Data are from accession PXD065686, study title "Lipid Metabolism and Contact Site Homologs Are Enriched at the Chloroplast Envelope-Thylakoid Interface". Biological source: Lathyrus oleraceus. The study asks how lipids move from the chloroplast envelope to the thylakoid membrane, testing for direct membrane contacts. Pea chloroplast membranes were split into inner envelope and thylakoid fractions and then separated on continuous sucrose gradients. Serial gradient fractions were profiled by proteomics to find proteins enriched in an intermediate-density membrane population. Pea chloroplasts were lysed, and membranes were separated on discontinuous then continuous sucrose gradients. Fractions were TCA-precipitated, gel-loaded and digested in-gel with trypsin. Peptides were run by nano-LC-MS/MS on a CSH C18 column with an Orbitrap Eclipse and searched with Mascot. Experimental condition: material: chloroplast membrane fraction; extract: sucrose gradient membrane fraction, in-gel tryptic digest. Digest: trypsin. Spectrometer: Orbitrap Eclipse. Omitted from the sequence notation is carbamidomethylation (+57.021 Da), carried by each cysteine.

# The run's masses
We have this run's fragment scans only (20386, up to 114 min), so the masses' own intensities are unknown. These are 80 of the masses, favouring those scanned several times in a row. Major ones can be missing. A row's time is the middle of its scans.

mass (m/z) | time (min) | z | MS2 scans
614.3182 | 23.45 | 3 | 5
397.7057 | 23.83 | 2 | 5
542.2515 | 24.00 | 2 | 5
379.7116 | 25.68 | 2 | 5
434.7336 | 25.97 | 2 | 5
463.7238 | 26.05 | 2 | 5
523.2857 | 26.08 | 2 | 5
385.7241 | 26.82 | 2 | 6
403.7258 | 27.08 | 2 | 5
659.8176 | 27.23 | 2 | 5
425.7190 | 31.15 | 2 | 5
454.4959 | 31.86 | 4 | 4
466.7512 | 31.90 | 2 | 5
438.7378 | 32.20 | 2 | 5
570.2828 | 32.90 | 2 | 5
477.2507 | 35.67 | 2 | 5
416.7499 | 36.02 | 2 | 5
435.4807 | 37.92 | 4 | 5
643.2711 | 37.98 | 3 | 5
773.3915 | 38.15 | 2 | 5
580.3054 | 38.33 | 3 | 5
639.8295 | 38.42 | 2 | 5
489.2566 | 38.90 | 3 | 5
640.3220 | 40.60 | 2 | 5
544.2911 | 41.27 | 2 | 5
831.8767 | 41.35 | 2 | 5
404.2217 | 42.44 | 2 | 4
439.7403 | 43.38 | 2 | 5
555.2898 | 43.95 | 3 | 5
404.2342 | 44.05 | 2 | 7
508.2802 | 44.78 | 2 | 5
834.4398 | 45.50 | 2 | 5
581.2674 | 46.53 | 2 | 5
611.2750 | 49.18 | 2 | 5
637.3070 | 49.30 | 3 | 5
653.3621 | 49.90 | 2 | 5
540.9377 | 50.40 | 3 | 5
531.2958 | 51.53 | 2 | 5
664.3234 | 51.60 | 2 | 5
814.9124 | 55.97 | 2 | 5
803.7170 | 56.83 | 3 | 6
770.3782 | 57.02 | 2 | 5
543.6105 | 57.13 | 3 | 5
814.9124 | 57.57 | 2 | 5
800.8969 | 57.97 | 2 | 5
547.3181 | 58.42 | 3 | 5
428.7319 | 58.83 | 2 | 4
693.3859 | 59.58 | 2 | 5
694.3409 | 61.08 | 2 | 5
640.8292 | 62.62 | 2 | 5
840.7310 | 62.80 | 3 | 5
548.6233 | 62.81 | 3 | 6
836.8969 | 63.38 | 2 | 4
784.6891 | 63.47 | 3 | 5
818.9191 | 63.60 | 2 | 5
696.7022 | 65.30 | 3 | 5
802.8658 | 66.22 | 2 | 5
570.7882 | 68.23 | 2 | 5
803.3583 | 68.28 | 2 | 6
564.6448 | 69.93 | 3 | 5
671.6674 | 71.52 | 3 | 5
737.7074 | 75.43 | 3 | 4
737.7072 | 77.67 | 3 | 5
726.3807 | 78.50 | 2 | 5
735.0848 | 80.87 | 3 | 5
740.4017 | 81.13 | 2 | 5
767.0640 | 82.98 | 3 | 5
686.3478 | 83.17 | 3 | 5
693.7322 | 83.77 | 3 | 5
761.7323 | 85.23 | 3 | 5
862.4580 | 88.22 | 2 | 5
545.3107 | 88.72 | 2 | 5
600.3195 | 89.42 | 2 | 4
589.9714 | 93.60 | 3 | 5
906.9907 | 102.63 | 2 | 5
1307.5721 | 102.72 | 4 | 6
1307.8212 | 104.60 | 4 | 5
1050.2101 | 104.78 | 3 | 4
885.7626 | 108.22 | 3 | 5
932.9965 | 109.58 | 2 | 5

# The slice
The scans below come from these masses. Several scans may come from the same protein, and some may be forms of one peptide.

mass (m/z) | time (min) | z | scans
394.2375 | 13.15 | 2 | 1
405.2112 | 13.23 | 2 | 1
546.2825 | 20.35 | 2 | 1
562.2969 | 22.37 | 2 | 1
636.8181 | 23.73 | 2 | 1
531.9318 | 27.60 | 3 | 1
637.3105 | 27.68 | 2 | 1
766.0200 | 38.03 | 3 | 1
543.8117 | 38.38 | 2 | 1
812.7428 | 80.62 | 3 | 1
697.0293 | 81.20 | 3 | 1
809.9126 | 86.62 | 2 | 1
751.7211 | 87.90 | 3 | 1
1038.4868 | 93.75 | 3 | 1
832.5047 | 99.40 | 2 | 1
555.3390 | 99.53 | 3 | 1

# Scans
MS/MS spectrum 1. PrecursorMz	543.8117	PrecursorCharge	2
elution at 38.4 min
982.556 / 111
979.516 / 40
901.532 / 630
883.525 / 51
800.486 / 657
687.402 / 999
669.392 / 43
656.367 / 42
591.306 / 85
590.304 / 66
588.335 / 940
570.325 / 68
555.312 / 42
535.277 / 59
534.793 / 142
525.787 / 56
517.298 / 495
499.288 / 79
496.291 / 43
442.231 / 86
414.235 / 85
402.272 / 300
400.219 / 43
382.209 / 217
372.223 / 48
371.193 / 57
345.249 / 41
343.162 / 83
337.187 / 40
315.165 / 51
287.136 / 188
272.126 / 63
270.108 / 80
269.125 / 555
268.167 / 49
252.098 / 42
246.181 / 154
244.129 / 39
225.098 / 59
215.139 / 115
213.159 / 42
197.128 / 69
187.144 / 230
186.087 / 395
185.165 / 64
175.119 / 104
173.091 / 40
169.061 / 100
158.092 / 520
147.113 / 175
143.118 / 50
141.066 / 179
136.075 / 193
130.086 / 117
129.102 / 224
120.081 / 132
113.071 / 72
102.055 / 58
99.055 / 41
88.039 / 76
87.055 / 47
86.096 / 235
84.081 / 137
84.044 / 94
Shortlist: {"NATLVAN[+0.9840]GVVK": "99%"}
From: DUF8204 domain-containing protein (KIW84_076181, A0A9D5A318)
Fragment assignments:
immonium K-17: 84.081
immonium L/I: 86.096
a1: 87.055
y1-18: 129.102
y1-17: 130.086
y1: 147.113
a2: 158.092
b2-17: 169.061
internal AT: 173.091
internal LV-28: 185.165
b2: 186.087
internal TL-28: 187.144
internal TL-18: 197.128
internal LV: 213.159
internal TL: 215.139
y2: 246.181
b3-18: 269.125
b3-17: 270.108
internal N[+0.9840]GV: 272.126
b3: 287.136
internal VAN[+0.9840]G: 343.162
y3: 345.249
internal N[+0.9840]GVV: 371.193
a4: 372.223
b4-18: 382.209
b4: 400.219
y4: 402.272
b5: 499.288
y5: 517.298
b6: 570.325
y6: 588.335
y7: 687.402
y8: 800.486
y9-18: 883.525
y9: 901.532

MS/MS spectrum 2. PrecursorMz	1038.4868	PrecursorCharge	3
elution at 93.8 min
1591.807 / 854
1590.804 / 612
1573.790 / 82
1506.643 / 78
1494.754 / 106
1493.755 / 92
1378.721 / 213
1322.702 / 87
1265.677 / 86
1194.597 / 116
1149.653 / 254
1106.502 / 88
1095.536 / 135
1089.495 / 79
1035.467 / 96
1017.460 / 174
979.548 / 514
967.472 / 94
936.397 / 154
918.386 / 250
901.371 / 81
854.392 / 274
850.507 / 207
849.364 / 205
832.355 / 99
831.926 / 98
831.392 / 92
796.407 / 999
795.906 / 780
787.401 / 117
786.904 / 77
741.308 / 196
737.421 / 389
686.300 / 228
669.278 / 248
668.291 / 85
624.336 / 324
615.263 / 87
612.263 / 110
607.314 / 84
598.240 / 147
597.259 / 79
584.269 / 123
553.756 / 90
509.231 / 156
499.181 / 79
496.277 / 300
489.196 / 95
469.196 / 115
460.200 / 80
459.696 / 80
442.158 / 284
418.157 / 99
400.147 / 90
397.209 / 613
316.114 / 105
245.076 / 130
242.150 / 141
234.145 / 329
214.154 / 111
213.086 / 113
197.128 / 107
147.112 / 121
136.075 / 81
Shortlist: {"QIEDEAYSVASDSGAPDGGDGIEILQVYSK": "99%"}
From: WPP domain-containing protein (KIW84_051413, A0A9D4WM09)
Fragment assignments:
immonium Y: 136.075
y1: 147.112
internal PD: 213.086
a2: 214.154
y2: 234.145
b2: 242.150
internal ED: 245.076
internal DEA: 316.114
y3: 397.209
internal PDGGD: 442.158
b4-17: 469.196
y4: 496.277
internal PDGGDG: 499.181
b5-17: 598.240
y5-17: 607.314
b5: 615.263
y5: 624.336
b6-18: 668.291
b6-17: 669.278
b6: 686.300
y6: 737.421
y15-18^2+: 786.904
y15-18^2+ isotope: 787.401
y15^2+: 795.906
y15^2+ isotope: 796.407
b7: 849.364
y7: 850.507
b8-18: 918.386
b8: 936.397
y8: 979.548
b9-18: 1017.460
b9: 1035.467
b10: 1106.502
y10: 1149.653
y13: 1378.721
y14: 1493.755
y14 isotope: 1494.754
y15-17: 1573.790
y15: 1590.804
y15 isotope: 1591.807

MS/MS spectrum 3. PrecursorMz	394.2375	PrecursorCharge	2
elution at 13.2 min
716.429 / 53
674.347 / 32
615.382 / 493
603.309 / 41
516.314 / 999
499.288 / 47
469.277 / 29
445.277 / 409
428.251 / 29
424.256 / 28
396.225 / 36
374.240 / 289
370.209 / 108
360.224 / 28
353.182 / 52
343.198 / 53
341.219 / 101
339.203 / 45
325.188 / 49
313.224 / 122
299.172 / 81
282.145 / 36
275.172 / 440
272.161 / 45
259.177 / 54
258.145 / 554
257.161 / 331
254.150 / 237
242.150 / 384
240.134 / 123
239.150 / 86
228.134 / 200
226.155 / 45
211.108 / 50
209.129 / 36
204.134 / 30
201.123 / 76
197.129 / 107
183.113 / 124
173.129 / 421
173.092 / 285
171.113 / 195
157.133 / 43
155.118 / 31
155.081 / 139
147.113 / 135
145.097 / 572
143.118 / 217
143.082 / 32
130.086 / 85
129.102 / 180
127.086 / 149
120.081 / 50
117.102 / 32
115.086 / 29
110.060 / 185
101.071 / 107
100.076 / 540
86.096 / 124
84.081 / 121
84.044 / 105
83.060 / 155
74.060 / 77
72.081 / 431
Shortlist: {"ATVAAVQK": "99%"}
From: Small ribosomal subunit protein uS5c (KIW84_072995, A0A9D4ZVY5)
Fragment assignments:
immonium V: 72.081
immonium T: 74.060
immonium Q-17: 84.044
immonium K-17: 84.081
immonium Q: 101.071
internal AA-28: 115.086
y1-18: 129.102
y1-17: 130.086
internal AA: 143.082
internal VA-28: 143.118
a2: 145.097
y1: 147.113
b2-18: 155.081
internal VA: 171.113
b2: 173.092
internal TV-28: 173.129
internal TV-18: 183.113
internal TV: 201.123
internal VQ: 228.134
internal VAA: 242.150
b3-18: 254.150
y2-18: 257.161
y2-17: 258.145
b3: 272.161
y2: 275.172
internal AVQ: 299.172
b4-18: 325.188
internal VAAV: 341.219
b4: 343.198
internal AAVQ: 370.209
y3: 374.240
b5-18: 396.225
y4-17: 428.251
y4: 445.277
y5-17: 499.288
y5: 516.314
y6: 615.382
y7: 716.429

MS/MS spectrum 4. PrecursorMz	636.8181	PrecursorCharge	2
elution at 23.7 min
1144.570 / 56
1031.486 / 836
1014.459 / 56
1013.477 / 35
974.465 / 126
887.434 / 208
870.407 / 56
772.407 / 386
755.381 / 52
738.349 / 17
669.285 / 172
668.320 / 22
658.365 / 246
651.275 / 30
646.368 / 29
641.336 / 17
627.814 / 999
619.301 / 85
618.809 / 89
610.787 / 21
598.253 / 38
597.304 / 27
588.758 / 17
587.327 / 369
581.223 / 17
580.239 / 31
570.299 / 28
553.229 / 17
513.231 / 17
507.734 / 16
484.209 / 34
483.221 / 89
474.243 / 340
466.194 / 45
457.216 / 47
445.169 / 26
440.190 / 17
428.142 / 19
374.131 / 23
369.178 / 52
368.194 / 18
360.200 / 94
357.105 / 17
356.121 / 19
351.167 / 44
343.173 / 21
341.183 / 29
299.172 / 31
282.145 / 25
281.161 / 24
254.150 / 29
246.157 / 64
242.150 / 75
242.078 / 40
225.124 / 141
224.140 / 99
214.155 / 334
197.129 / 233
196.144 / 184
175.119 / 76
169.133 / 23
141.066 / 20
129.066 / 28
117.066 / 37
Shortlist: {"QLGSDNALNNAR": "99%"}
From: Small ribosomal subunit protein uS5c (KIW84_072995, A0A9D4ZVY5)
Fragment assignments:
y1: 175.119
a2: 214.155
b2-18: 224.140
b2-17: 225.124
b2: 242.150
y2: 246.157
b3-18: 281.161
b3-17: 282.145
b3: 299.172
y3-17: 343.173
y3: 360.200
b4-18: 368.194
b4-17: 369.178
internal GSDN: 374.131
y4-17: 457.216
y4: 474.243
b5-18: 483.221
b5-17: 484.209
y10-17^2+: 507.734
y5-17: 570.299
y5: 587.327
b6-17: 598.253
prec-18^2+: 627.814
y6-17: 641.336
y6: 658.365
b7-17: 669.285
y7-17: 755.381
y7: 772.407
y8-17: 870.407
y8: 887.434
y9: 974.465
y10-18: 1013.477
y10-17: 1014.459
y10: 1031.486
y11: 1144.570

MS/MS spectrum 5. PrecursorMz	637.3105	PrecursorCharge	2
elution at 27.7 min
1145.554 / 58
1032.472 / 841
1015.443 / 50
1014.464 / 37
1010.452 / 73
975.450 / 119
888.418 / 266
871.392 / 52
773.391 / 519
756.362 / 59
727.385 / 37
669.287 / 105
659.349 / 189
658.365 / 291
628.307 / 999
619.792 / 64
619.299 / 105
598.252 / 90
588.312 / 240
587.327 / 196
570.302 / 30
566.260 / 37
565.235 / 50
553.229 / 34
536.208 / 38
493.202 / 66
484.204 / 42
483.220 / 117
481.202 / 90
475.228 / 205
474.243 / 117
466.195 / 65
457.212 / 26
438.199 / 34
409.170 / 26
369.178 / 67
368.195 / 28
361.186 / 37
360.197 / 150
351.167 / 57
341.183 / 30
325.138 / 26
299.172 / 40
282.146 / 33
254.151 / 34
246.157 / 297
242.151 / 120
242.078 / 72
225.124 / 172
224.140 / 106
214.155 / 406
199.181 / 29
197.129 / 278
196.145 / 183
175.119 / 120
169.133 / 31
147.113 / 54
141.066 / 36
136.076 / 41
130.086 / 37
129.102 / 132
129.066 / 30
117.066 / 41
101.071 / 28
Shortlist: {"QLGSDNALNN[+0.9840]AR": "45%", "QLGSDNALN[+0.9840]NAR": "30%", "QLGSDN[+0.9840]ALNNAR": "20%"}
These differ only in where the modification sits.
From: Small ribosomal subunit protein uS5c (KIW84_072995, A0A9D4ZVY5)
Fragment assignments under the best match:
a1: 101.071
y1: 175.119
a2: 214.155
b2-18: 224.140
b2-17: 225.124
b2: 242.151
y2: 246.157
b3-17: 282.146
b3: 299.172
y3: 361.186
b4-18: 368.195
b4-17: 369.178
y4-18: 457.212
y4: 475.228
b5-18: 483.220
b5-17: 484.204
y5: 588.312
b6-17: 598.252
prec-18^2+: 628.307
y6: 659.349
b7-17: 669.287
y7-17: 756.362
y7: 773.391
y8-17: 871.392
y8: 888.418
y9: 975.450
b10-18: 1010.452
y10-18: 1014.464
y10-17: 1015.443
y10: 1032.472
y11: 1145.554

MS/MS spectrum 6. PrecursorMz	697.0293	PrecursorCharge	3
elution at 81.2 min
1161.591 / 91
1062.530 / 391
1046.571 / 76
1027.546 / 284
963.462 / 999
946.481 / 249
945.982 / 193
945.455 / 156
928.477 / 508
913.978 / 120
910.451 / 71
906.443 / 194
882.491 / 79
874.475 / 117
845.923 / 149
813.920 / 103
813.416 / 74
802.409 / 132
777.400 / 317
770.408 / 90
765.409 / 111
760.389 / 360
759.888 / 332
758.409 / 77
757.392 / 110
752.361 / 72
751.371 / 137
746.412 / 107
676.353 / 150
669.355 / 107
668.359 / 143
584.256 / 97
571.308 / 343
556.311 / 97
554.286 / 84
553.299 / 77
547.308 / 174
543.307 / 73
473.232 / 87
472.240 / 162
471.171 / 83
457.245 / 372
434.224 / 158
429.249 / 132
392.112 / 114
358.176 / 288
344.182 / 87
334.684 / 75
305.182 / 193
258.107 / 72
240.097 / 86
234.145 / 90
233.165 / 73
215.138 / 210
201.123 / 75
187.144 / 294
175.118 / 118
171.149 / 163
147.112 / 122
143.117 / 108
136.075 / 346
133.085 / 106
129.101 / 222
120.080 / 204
Shortlist: {"TLEQVPPYVVGETELEASK": "99%"}
From: DUF8204 domain-containing protein (KIW84_076181, A0A9D5A318)
Fragment assignments:
y1-18: 129.101
immonium Y: 136.075
y1: 147.112
a2: 187.144
b2: 215.138
y2: 234.145
internal EQ-18: 240.097
internal EQ: 258.107
y3: 305.182
b3: 344.182
internal PPY: 358.176
y4: 434.224
internal VPPY: 457.245
b4: 472.240
y9-18^2+: 473.232
y5: 547.308
b5-18: 553.299
b5-17: 554.286
internal PPYVV: 556.311
b5: 571.308
b6: 668.359
y6: 676.353
y14-17^2+: 751.371
y14^2+: 759.888
y14^2+ isotope: 760.389
b7: 765.409
y7: 777.400
y8: 906.443
b8: 928.477
y9-18: 945.455
y9: 963.462
b9: 1027.546
y10: 1062.530
y11: 1161.591

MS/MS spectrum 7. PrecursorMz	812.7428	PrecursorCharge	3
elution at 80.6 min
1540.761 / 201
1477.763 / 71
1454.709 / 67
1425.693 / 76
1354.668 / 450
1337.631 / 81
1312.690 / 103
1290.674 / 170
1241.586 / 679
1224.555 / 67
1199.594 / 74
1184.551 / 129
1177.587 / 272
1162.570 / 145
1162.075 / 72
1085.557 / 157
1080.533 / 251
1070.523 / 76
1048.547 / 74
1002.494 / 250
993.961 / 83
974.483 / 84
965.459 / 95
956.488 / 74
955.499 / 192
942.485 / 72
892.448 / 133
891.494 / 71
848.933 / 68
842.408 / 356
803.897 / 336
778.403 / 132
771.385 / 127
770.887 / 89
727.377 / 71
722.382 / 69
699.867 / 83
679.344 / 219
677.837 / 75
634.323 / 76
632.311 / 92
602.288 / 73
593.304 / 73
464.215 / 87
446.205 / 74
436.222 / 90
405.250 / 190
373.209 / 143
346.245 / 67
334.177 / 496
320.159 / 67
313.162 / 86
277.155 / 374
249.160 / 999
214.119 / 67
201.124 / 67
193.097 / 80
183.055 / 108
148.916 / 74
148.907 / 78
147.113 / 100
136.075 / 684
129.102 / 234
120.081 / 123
Shortlist: {"IYGVGYSGVSVLGNDIYAM[+15.9949]DAKK": "99%"}
From: Small ribosomal subunit protein uS5c (KIW84_072995, A0A9D4ZVY5)
Fragment assignments:
y1-18: 129.102
immonium Y: 136.075
y1: 147.113
internal GVG: 214.119
a2: 249.160
b2: 277.155
internal YGV: 320.159
b3: 334.177
y3: 346.245
y12^2+: 677.837
y6: 679.344
y13^2+: 727.377
y14^2+: 770.887
y14^2+ isotope: 771.385
y7: 842.408
y16^2+: 848.933
y8-64: 891.494
y17^2+: 892.448
y8: 955.499
y19^2+: 1002.494
y9: 1070.523
y21^2+: 1080.533
y22^2+: 1162.075
y22^2+ isotope: 1162.570
y11-64: 1177.587
y10: 1184.551
y11-17: 1224.555
y11: 1241.586
y12-64: 1290.674
y12-17: 1337.631
y12: 1354.668
y14: 1540.761

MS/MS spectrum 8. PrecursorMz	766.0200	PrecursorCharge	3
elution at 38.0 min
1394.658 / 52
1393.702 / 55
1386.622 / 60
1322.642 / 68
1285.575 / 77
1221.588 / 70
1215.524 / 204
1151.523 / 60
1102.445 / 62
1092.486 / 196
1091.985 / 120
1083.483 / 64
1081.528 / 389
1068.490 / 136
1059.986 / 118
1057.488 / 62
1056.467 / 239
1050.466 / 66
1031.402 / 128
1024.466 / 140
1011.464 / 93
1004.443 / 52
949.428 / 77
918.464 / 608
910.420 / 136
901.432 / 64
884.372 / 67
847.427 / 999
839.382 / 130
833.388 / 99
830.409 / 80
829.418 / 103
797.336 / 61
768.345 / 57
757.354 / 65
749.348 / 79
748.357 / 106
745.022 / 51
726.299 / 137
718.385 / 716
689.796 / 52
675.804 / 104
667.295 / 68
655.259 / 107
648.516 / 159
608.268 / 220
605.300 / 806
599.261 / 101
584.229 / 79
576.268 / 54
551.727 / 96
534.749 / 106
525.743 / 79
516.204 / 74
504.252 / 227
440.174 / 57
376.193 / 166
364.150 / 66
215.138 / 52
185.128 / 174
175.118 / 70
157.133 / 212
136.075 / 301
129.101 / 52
Shortlist: {"IASQCAHAATGM[+15.9949]YAELTQSNR": "99%"}
From: peptidyl-tRNA hydrolase (KIW84_050712, A0A9D5ACT9)
Fragment assignments:
immonium Y: 136.075
a2: 157.133
y1: 175.118
b2: 185.128
internal LT: 215.138
internal YAE: 364.150
y3: 376.193
internal CAHA: 440.174
y4: 504.252
b11-18^2+: 525.743
b11^2+: 534.749
b12-18^2+: 599.261
y5: 605.300
b12^2+: 608.268
b13^2+: 689.796
y6: 718.385
b7: 768.345
y7-18: 829.418
y15^2+: 833.388
b8: 839.382
y7: 847.427
y8-17: 901.432
b9: 910.420
y8: 918.464
b19^2+: 1004.443
b10: 1011.464
y19-64^2+: 1024.466
y19^2+: 1056.467
y20-64^2+: 1059.986
b11: 1068.490
y9: 1081.528
y20^2+: 1091.985
y20^2+ isotope: 1092.486
b12-64: 1151.523
b12: 1215.524
y11-64: 1221.588
y11: 1285.575
y12-64: 1322.642
y12: 1386.622

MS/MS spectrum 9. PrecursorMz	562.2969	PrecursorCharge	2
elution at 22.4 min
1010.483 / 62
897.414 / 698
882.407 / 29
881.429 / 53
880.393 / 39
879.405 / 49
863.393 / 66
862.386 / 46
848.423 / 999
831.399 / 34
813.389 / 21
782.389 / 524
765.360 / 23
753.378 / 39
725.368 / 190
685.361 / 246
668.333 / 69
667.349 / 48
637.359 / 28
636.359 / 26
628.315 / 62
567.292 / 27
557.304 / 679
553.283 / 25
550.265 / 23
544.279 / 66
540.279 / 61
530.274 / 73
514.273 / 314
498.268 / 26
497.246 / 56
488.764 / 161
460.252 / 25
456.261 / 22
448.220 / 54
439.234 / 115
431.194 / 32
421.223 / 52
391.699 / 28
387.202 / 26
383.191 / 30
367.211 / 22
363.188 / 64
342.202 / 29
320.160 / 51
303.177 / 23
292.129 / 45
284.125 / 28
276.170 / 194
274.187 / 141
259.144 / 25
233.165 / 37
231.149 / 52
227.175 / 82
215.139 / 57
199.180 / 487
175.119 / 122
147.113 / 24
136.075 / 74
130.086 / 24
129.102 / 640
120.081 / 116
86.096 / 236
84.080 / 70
Shortlist: {"FKYQPGEVR": "99%"}
From: cytochrome-b5 reductase (KIW84_032865, A0A9D4XYP2)
Fragment assignments:
immonium K-17: 84.080
immonium F: 120.081
immonium Y: 136.075
y1: 175.119
b2-17: 259.144
y2: 274.187
b2: 276.170
internal PGE: 284.125
internal YQ: 292.129
internal PGEV: 383.191
b3-18: 421.223
b3: 439.234
y4: 460.252
y8^2+: 488.764
y5-17: 540.279
b4-17: 550.265
y5: 557.304
b4: 567.292
y6-18: 667.349
y6-17: 668.333
y6: 685.361
y7-17: 831.399
y7: 848.423

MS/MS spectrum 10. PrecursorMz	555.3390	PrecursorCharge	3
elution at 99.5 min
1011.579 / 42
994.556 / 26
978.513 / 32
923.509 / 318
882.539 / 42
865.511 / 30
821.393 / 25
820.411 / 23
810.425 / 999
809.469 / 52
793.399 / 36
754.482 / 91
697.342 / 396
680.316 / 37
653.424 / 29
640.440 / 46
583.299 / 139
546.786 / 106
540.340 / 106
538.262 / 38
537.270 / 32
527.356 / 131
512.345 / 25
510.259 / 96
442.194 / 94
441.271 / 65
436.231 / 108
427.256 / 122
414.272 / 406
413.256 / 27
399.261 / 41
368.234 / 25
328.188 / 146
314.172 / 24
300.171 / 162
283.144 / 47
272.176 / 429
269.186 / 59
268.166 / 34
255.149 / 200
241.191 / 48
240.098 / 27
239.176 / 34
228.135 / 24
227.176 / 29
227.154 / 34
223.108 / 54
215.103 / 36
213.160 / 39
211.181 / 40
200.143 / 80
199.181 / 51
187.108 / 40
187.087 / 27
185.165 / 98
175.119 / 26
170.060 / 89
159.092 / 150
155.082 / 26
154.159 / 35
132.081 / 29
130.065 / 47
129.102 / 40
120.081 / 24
Shortlist: {"IVDVLIEQNIIPGIK": "99%"}
From: Fructose-bisphosphate aldolase 1, chloroplastic (Q01516)
Fragment assignments:
y1-18: 129.102
a2: 185.165
b2: 213.160
internal IPG: 268.166
internal VDV: 314.172
b3: 328.188
a4: 399.261
y4: 414.272
b4: 427.256
internal DVLI: 441.271
a5: 512.345
y5: 527.356
b5: 540.340
y6: 640.440
b6: 653.424
y7: 754.482
y8-17: 865.511
y8: 882.539
y9-17: 994.556
y9: 1011.579
Likely interfering peptide: WLLNFGGFR (2+, m/z 555.30): y1 175.119, b2 300.171, b3 413.256, y4 436.231, y5 583.299, y6 697.342, y7 810.425, y8 923.509

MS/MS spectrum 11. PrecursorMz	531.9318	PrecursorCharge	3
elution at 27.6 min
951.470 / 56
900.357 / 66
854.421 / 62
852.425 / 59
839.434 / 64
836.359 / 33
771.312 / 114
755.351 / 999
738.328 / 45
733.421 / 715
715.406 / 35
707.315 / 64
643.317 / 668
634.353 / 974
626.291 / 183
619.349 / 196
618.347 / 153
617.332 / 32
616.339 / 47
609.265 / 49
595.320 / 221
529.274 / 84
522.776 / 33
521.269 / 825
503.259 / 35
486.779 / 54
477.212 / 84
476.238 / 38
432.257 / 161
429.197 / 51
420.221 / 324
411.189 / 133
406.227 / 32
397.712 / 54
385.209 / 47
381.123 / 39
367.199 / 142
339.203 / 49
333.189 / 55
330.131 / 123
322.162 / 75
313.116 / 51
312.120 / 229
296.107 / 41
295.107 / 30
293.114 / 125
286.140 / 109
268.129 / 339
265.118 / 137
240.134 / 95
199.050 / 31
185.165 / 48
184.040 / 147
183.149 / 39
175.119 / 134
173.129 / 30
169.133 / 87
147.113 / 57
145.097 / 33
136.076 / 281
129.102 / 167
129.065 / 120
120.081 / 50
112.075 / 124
Shortlist: {"KANSQNPVCYGLSR": "99%"}
From: DUF8204 domain-containing protein (KIW84_076181, A0A9D5A318)
Fragment assignments:
immonium Y: 136.076
y1: 175.119
b6^2+: 322.162
internal CYG: 381.123
b8^2+: 420.221
y4: 432.257
y8^2+: 476.238
b5: 529.274
y5: 595.320
b6-17: 626.291
b6: 643.317
y6-17: 738.328
y6: 755.351
b8: 839.434
y7: 854.421
y8: 951.470

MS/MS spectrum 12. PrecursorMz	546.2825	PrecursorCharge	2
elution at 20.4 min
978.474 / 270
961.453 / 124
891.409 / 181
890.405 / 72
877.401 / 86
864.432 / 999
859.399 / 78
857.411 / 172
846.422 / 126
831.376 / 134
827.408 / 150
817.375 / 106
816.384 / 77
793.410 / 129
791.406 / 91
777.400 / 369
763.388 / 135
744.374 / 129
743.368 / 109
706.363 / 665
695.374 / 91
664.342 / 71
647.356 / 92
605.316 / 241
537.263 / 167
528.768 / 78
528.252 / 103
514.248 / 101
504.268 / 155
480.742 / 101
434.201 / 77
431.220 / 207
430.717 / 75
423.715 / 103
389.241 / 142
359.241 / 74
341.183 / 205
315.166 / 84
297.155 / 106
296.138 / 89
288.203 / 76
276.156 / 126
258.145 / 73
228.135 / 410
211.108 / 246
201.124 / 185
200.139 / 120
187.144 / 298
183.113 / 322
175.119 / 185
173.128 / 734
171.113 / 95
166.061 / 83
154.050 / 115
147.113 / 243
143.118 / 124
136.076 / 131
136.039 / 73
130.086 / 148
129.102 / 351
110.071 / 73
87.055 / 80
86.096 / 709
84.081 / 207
Shortlist: {"LNSATTDLEK": "99%"}
From: ATP synthase subunit delta', mitochondrial (Q41000)
Fragment assignments:
immonium K-17: 84.081
immonium L/I: 86.096
immonium N: 87.055
y1-18: 129.102
y1-17: 130.086
y1: 147.113
a2: 200.139
b2-17: 211.108
b2: 228.135
y2-18: 258.145
y2: 276.156
b3-18: 297.155
b3: 315.166
y3: 389.241
y8-18^2+: 423.715
y4: 504.268
y5: 605.316
y6: 706.363
y7: 777.400
y8-18: 846.422
y8: 864.432
y9-17: 961.453
y9: 978.474

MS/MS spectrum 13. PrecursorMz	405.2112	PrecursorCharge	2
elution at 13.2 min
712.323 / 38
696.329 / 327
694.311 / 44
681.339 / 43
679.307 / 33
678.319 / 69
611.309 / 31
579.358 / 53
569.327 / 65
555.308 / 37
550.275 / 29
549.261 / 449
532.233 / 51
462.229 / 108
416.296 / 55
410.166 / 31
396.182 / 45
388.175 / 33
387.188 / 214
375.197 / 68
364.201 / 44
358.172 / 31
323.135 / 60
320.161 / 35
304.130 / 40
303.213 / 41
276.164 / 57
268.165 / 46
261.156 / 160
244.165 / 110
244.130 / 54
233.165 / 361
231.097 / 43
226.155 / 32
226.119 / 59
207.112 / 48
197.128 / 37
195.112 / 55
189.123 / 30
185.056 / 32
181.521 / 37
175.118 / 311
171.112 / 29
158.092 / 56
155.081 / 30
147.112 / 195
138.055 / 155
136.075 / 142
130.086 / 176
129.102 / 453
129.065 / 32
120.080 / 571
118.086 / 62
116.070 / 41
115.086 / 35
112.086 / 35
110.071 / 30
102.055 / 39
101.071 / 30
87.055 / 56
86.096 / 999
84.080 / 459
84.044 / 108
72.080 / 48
Shortlist: {"IFSSNNK": "99%"}
From: peptidyl-tRNA hydrolase (KIW84_050712, A0A9D5ACT9)
Fragment assignments:
immonium K-17: 84.080
immonium L/I: 86.096
immonium N: 87.055
immonium F: 120.080
y1-18: 129.102
y1-17: 130.086
y1: 147.112
a2: 233.165
y2-17: 244.130
b2: 261.156
y3-17: 358.172
y3: 375.197
y4: 462.229
b5-17: 532.233
b5: 549.261
y6-18: 678.319
y6-17: 679.307
y6: 696.329

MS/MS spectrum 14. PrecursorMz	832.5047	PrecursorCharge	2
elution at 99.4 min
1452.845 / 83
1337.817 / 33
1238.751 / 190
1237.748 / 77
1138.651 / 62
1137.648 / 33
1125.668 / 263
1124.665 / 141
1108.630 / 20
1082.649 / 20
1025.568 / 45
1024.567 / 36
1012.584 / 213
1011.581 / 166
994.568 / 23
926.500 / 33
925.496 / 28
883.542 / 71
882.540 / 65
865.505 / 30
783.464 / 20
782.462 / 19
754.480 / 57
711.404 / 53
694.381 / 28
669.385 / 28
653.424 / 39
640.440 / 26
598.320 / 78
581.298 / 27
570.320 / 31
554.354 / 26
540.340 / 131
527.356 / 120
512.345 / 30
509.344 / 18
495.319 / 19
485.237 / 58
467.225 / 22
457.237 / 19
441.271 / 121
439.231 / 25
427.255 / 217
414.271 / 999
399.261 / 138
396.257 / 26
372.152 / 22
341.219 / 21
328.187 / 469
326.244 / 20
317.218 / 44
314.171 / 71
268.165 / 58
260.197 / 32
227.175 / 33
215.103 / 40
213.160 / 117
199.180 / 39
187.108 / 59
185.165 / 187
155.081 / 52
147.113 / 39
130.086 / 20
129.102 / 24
Same neutral mass as scan 10, in a different charge state and at about the same time. Shared peaks include that scan's b5, b6, y4, y5, y6, y7, y8 and y9.
Shortlist: {"IVDVLIEQNIIPGIK": "99%"}
From: Fructose-bisphosphate aldolase 1, chloroplastic (Q01516)
Fragment assignments:
y1-18: 129.102
y1-17: 130.086
y1: 147.113
internal PG: 155.081
a2: 185.165
internal VD-28: 187.108
internal LI-28: 199.180
b2: 213.160
internal VD: 215.103
internal LI: 227.175
y2: 260.197
internal IPG: 268.165
internal VDV: 314.171
y3: 317.218
internal VLI: 326.244
b3: 328.187
internal NII: 341.219
internal EQN: 372.152
y4-18: 396.257
a4: 399.261
y4: 414.271
b4: 427.255
internal DVLI: 441.271
internal IEQN: 485.237
a5: 512.345
y5: 527.356
b5: 540.340
y6: 640.440
b6: 653.424
y7: 754.480
b7: 782.462
y8: 882.540
y8 isotope: 883.542
y9: 1011.581
b9: 1024.567
b9 isotope: 1025.568
y10: 1124.665
b10: 1137.648
y11: 1237.748

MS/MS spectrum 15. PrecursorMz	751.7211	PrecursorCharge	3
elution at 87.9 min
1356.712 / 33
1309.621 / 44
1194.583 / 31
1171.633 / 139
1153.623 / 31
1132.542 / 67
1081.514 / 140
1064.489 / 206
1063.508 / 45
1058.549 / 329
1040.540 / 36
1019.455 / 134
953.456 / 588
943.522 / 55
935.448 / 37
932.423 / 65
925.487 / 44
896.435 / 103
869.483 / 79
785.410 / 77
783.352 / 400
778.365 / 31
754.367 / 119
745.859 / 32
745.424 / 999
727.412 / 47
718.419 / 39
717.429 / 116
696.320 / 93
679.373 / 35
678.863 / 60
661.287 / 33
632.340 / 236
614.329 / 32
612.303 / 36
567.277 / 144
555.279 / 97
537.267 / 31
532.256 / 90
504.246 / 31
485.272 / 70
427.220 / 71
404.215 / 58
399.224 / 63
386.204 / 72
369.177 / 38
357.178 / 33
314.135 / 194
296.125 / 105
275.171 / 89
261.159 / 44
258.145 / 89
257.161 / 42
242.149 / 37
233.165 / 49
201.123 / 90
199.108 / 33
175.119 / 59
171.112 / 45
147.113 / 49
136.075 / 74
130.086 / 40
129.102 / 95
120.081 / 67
Shortlist: unassigned
Seems to contain ions of: KGVEAFIPTDLQGLSEYEQK (3+, m/z 751.39): y1 147.113, y2 275.171, y3 404.215, b5 485.272, y4 567.277, b6 632.340, y5 696.320, b7 745.424, y6 783.352, y7 896.435, b9 943.522, y8 953.456, b10 1058.549, y9 1081.514, b11 1171.633, y11 1309.621, b13 1356.712

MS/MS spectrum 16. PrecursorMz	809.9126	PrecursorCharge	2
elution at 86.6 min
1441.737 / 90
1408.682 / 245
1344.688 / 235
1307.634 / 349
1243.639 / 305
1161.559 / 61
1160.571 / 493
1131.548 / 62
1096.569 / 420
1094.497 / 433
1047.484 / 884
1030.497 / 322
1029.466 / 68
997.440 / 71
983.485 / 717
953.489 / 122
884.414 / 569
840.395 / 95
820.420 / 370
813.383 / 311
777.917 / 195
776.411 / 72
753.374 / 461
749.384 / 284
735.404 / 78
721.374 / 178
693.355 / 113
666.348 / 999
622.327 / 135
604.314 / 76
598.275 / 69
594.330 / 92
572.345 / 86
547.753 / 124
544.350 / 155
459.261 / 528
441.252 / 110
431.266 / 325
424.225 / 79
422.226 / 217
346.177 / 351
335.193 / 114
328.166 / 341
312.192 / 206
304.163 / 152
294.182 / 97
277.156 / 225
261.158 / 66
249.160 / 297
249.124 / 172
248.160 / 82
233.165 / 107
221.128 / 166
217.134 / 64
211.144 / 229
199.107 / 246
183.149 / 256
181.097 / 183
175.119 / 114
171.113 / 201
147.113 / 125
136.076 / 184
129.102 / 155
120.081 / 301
Shortlist: {"IPTFLYAM[+15.9949]PFSSTK": "99%"}
From: lycopene beta-cyclase (KIW84_032618, A0A9D4XTR3)
Fragment assignments:
immonium F: 120.081
y1-18: 129.102
immonium Y: 136.076
y1: 147.113
internal PT-28: 171.113
internal PT-18: 181.097
a2: 183.149
internal PT: 199.107
b2: 211.144
internal TF-28: 221.128
internal FL-28: 233.165
y2: 248.160
internal TF: 249.124
internal LY-28: 249.160
internal FL: 261.158
internal LY: 277.156
b3-18: 294.182
b3: 312.192
internal PTF-18: 328.166
y3: 335.193
internal PTF: 346.177
y4: 422.226
internal FLY: 424.225
a4: 431.266
b4-18: 441.252
b4: 459.261
a5: 544.350
b5: 572.345
internal PTFLY: 622.327
y6: 666.348
y13-64^2+: 721.374
b6: 735.404
y7-64: 749.384
y13^2+: 753.374
prec-64^2+: 777.917
y7: 813.383
y8-64: 820.420
y8: 884.414
b8: 953.489
y9-64: 983.485
y9-18: 1029.466
y9: 1047.484
y10-64: 1096.569
y10: 1160.571
y11-64: 1243.639
y11: 1307.634
y12-64: 1344.688
y12: 1408.682
y13-64: 1441.737

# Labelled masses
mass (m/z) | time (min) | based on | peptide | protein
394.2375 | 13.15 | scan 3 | ATVAAVQK | Small ribosomal subunit protein uS5c (A0A9D4ZVY5)
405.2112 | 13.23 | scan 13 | IFSSNNK | peptidyl-tRNA hydrolase (A0A9D5ACT9)
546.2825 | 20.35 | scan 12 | LNSATTDLEK | ATP synthase subunit delta', mitochondrial (Q41000)
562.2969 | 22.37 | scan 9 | FKYQPGEVR | cytochrome-b5 reductase (A0A9D4XYP2)
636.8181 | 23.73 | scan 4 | QLGSDNALNNAR | Small ribosomal subunit protein uS5c (A0A9D4ZVY5)
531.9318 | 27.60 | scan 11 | KANSQNPVCYGLSR | DUF8204 domain-containing protein (A0A9D5A318)
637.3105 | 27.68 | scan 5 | QLGSDNALNN[+0.9840]AR (site uncertain) | Small ribosomal subunit protein uS5c (A0A9D4ZVY5)
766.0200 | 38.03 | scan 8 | IASQCAHAATGM[+15.9949]YAELTQSNR | peptidyl-tRNA hydrolase (A0A9D5ACT9)
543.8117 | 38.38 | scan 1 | NATLVAN[+0.9840]GVVK | DUF8204 domain-containing protein (A0A9D5A318)
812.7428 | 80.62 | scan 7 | IYGVGYSGVSVLGNDIYAM[+15.9949]DAKK | Small ribosomal subunit protein uS5c (A0A9D4ZVY5)
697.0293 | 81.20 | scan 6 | TLEQVPPYVVGETELEASK | DUF8204 domain-containing protein (A0A9D5A318)
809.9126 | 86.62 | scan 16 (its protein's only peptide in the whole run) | IPTFLYAM[+15.9949]PFSSTK | lycopene beta-cyclase (A0A9D4XTR3) (rests on one peptide)
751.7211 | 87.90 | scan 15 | unknown | -
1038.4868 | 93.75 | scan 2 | QIEDEAYSVASDSGAPDGGDGIEILQVYSK | WPP domain-containing protein (A0A9D4WM09)
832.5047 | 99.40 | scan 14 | IVDVLIEQNIIPGIK | Fructose-bisphosphate aldolase 1, chloroplastic (Q01516)
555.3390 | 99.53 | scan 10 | IVDVLIEQNIIPGIK | Fructose-bisphosphate aldolase 1, chloroplastic (Q01516)

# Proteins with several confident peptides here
- Scans 1, 6 and 11: 3 peptides of DUF8204 domain-containing protein (KIW84_076181, A0A9D5A318). These scans cover residues 58-90 and 184-194 of its 216 residues.
- Scans 3, 4, 5 and 7: 3 peptides of Small ribosomal subunit protein uS5c (KIW84_072995, A0A9D4ZVY5). These scans cover residues 116-138 and 275-294 of its 314 residues.
- Scans 8 and 13: 2 peptides of peptidyl-tRNA hydrolase (KIW84_050712, A0A9D5ACT9). These scans cover residues 54-60 and 92-112 of its 234 residues.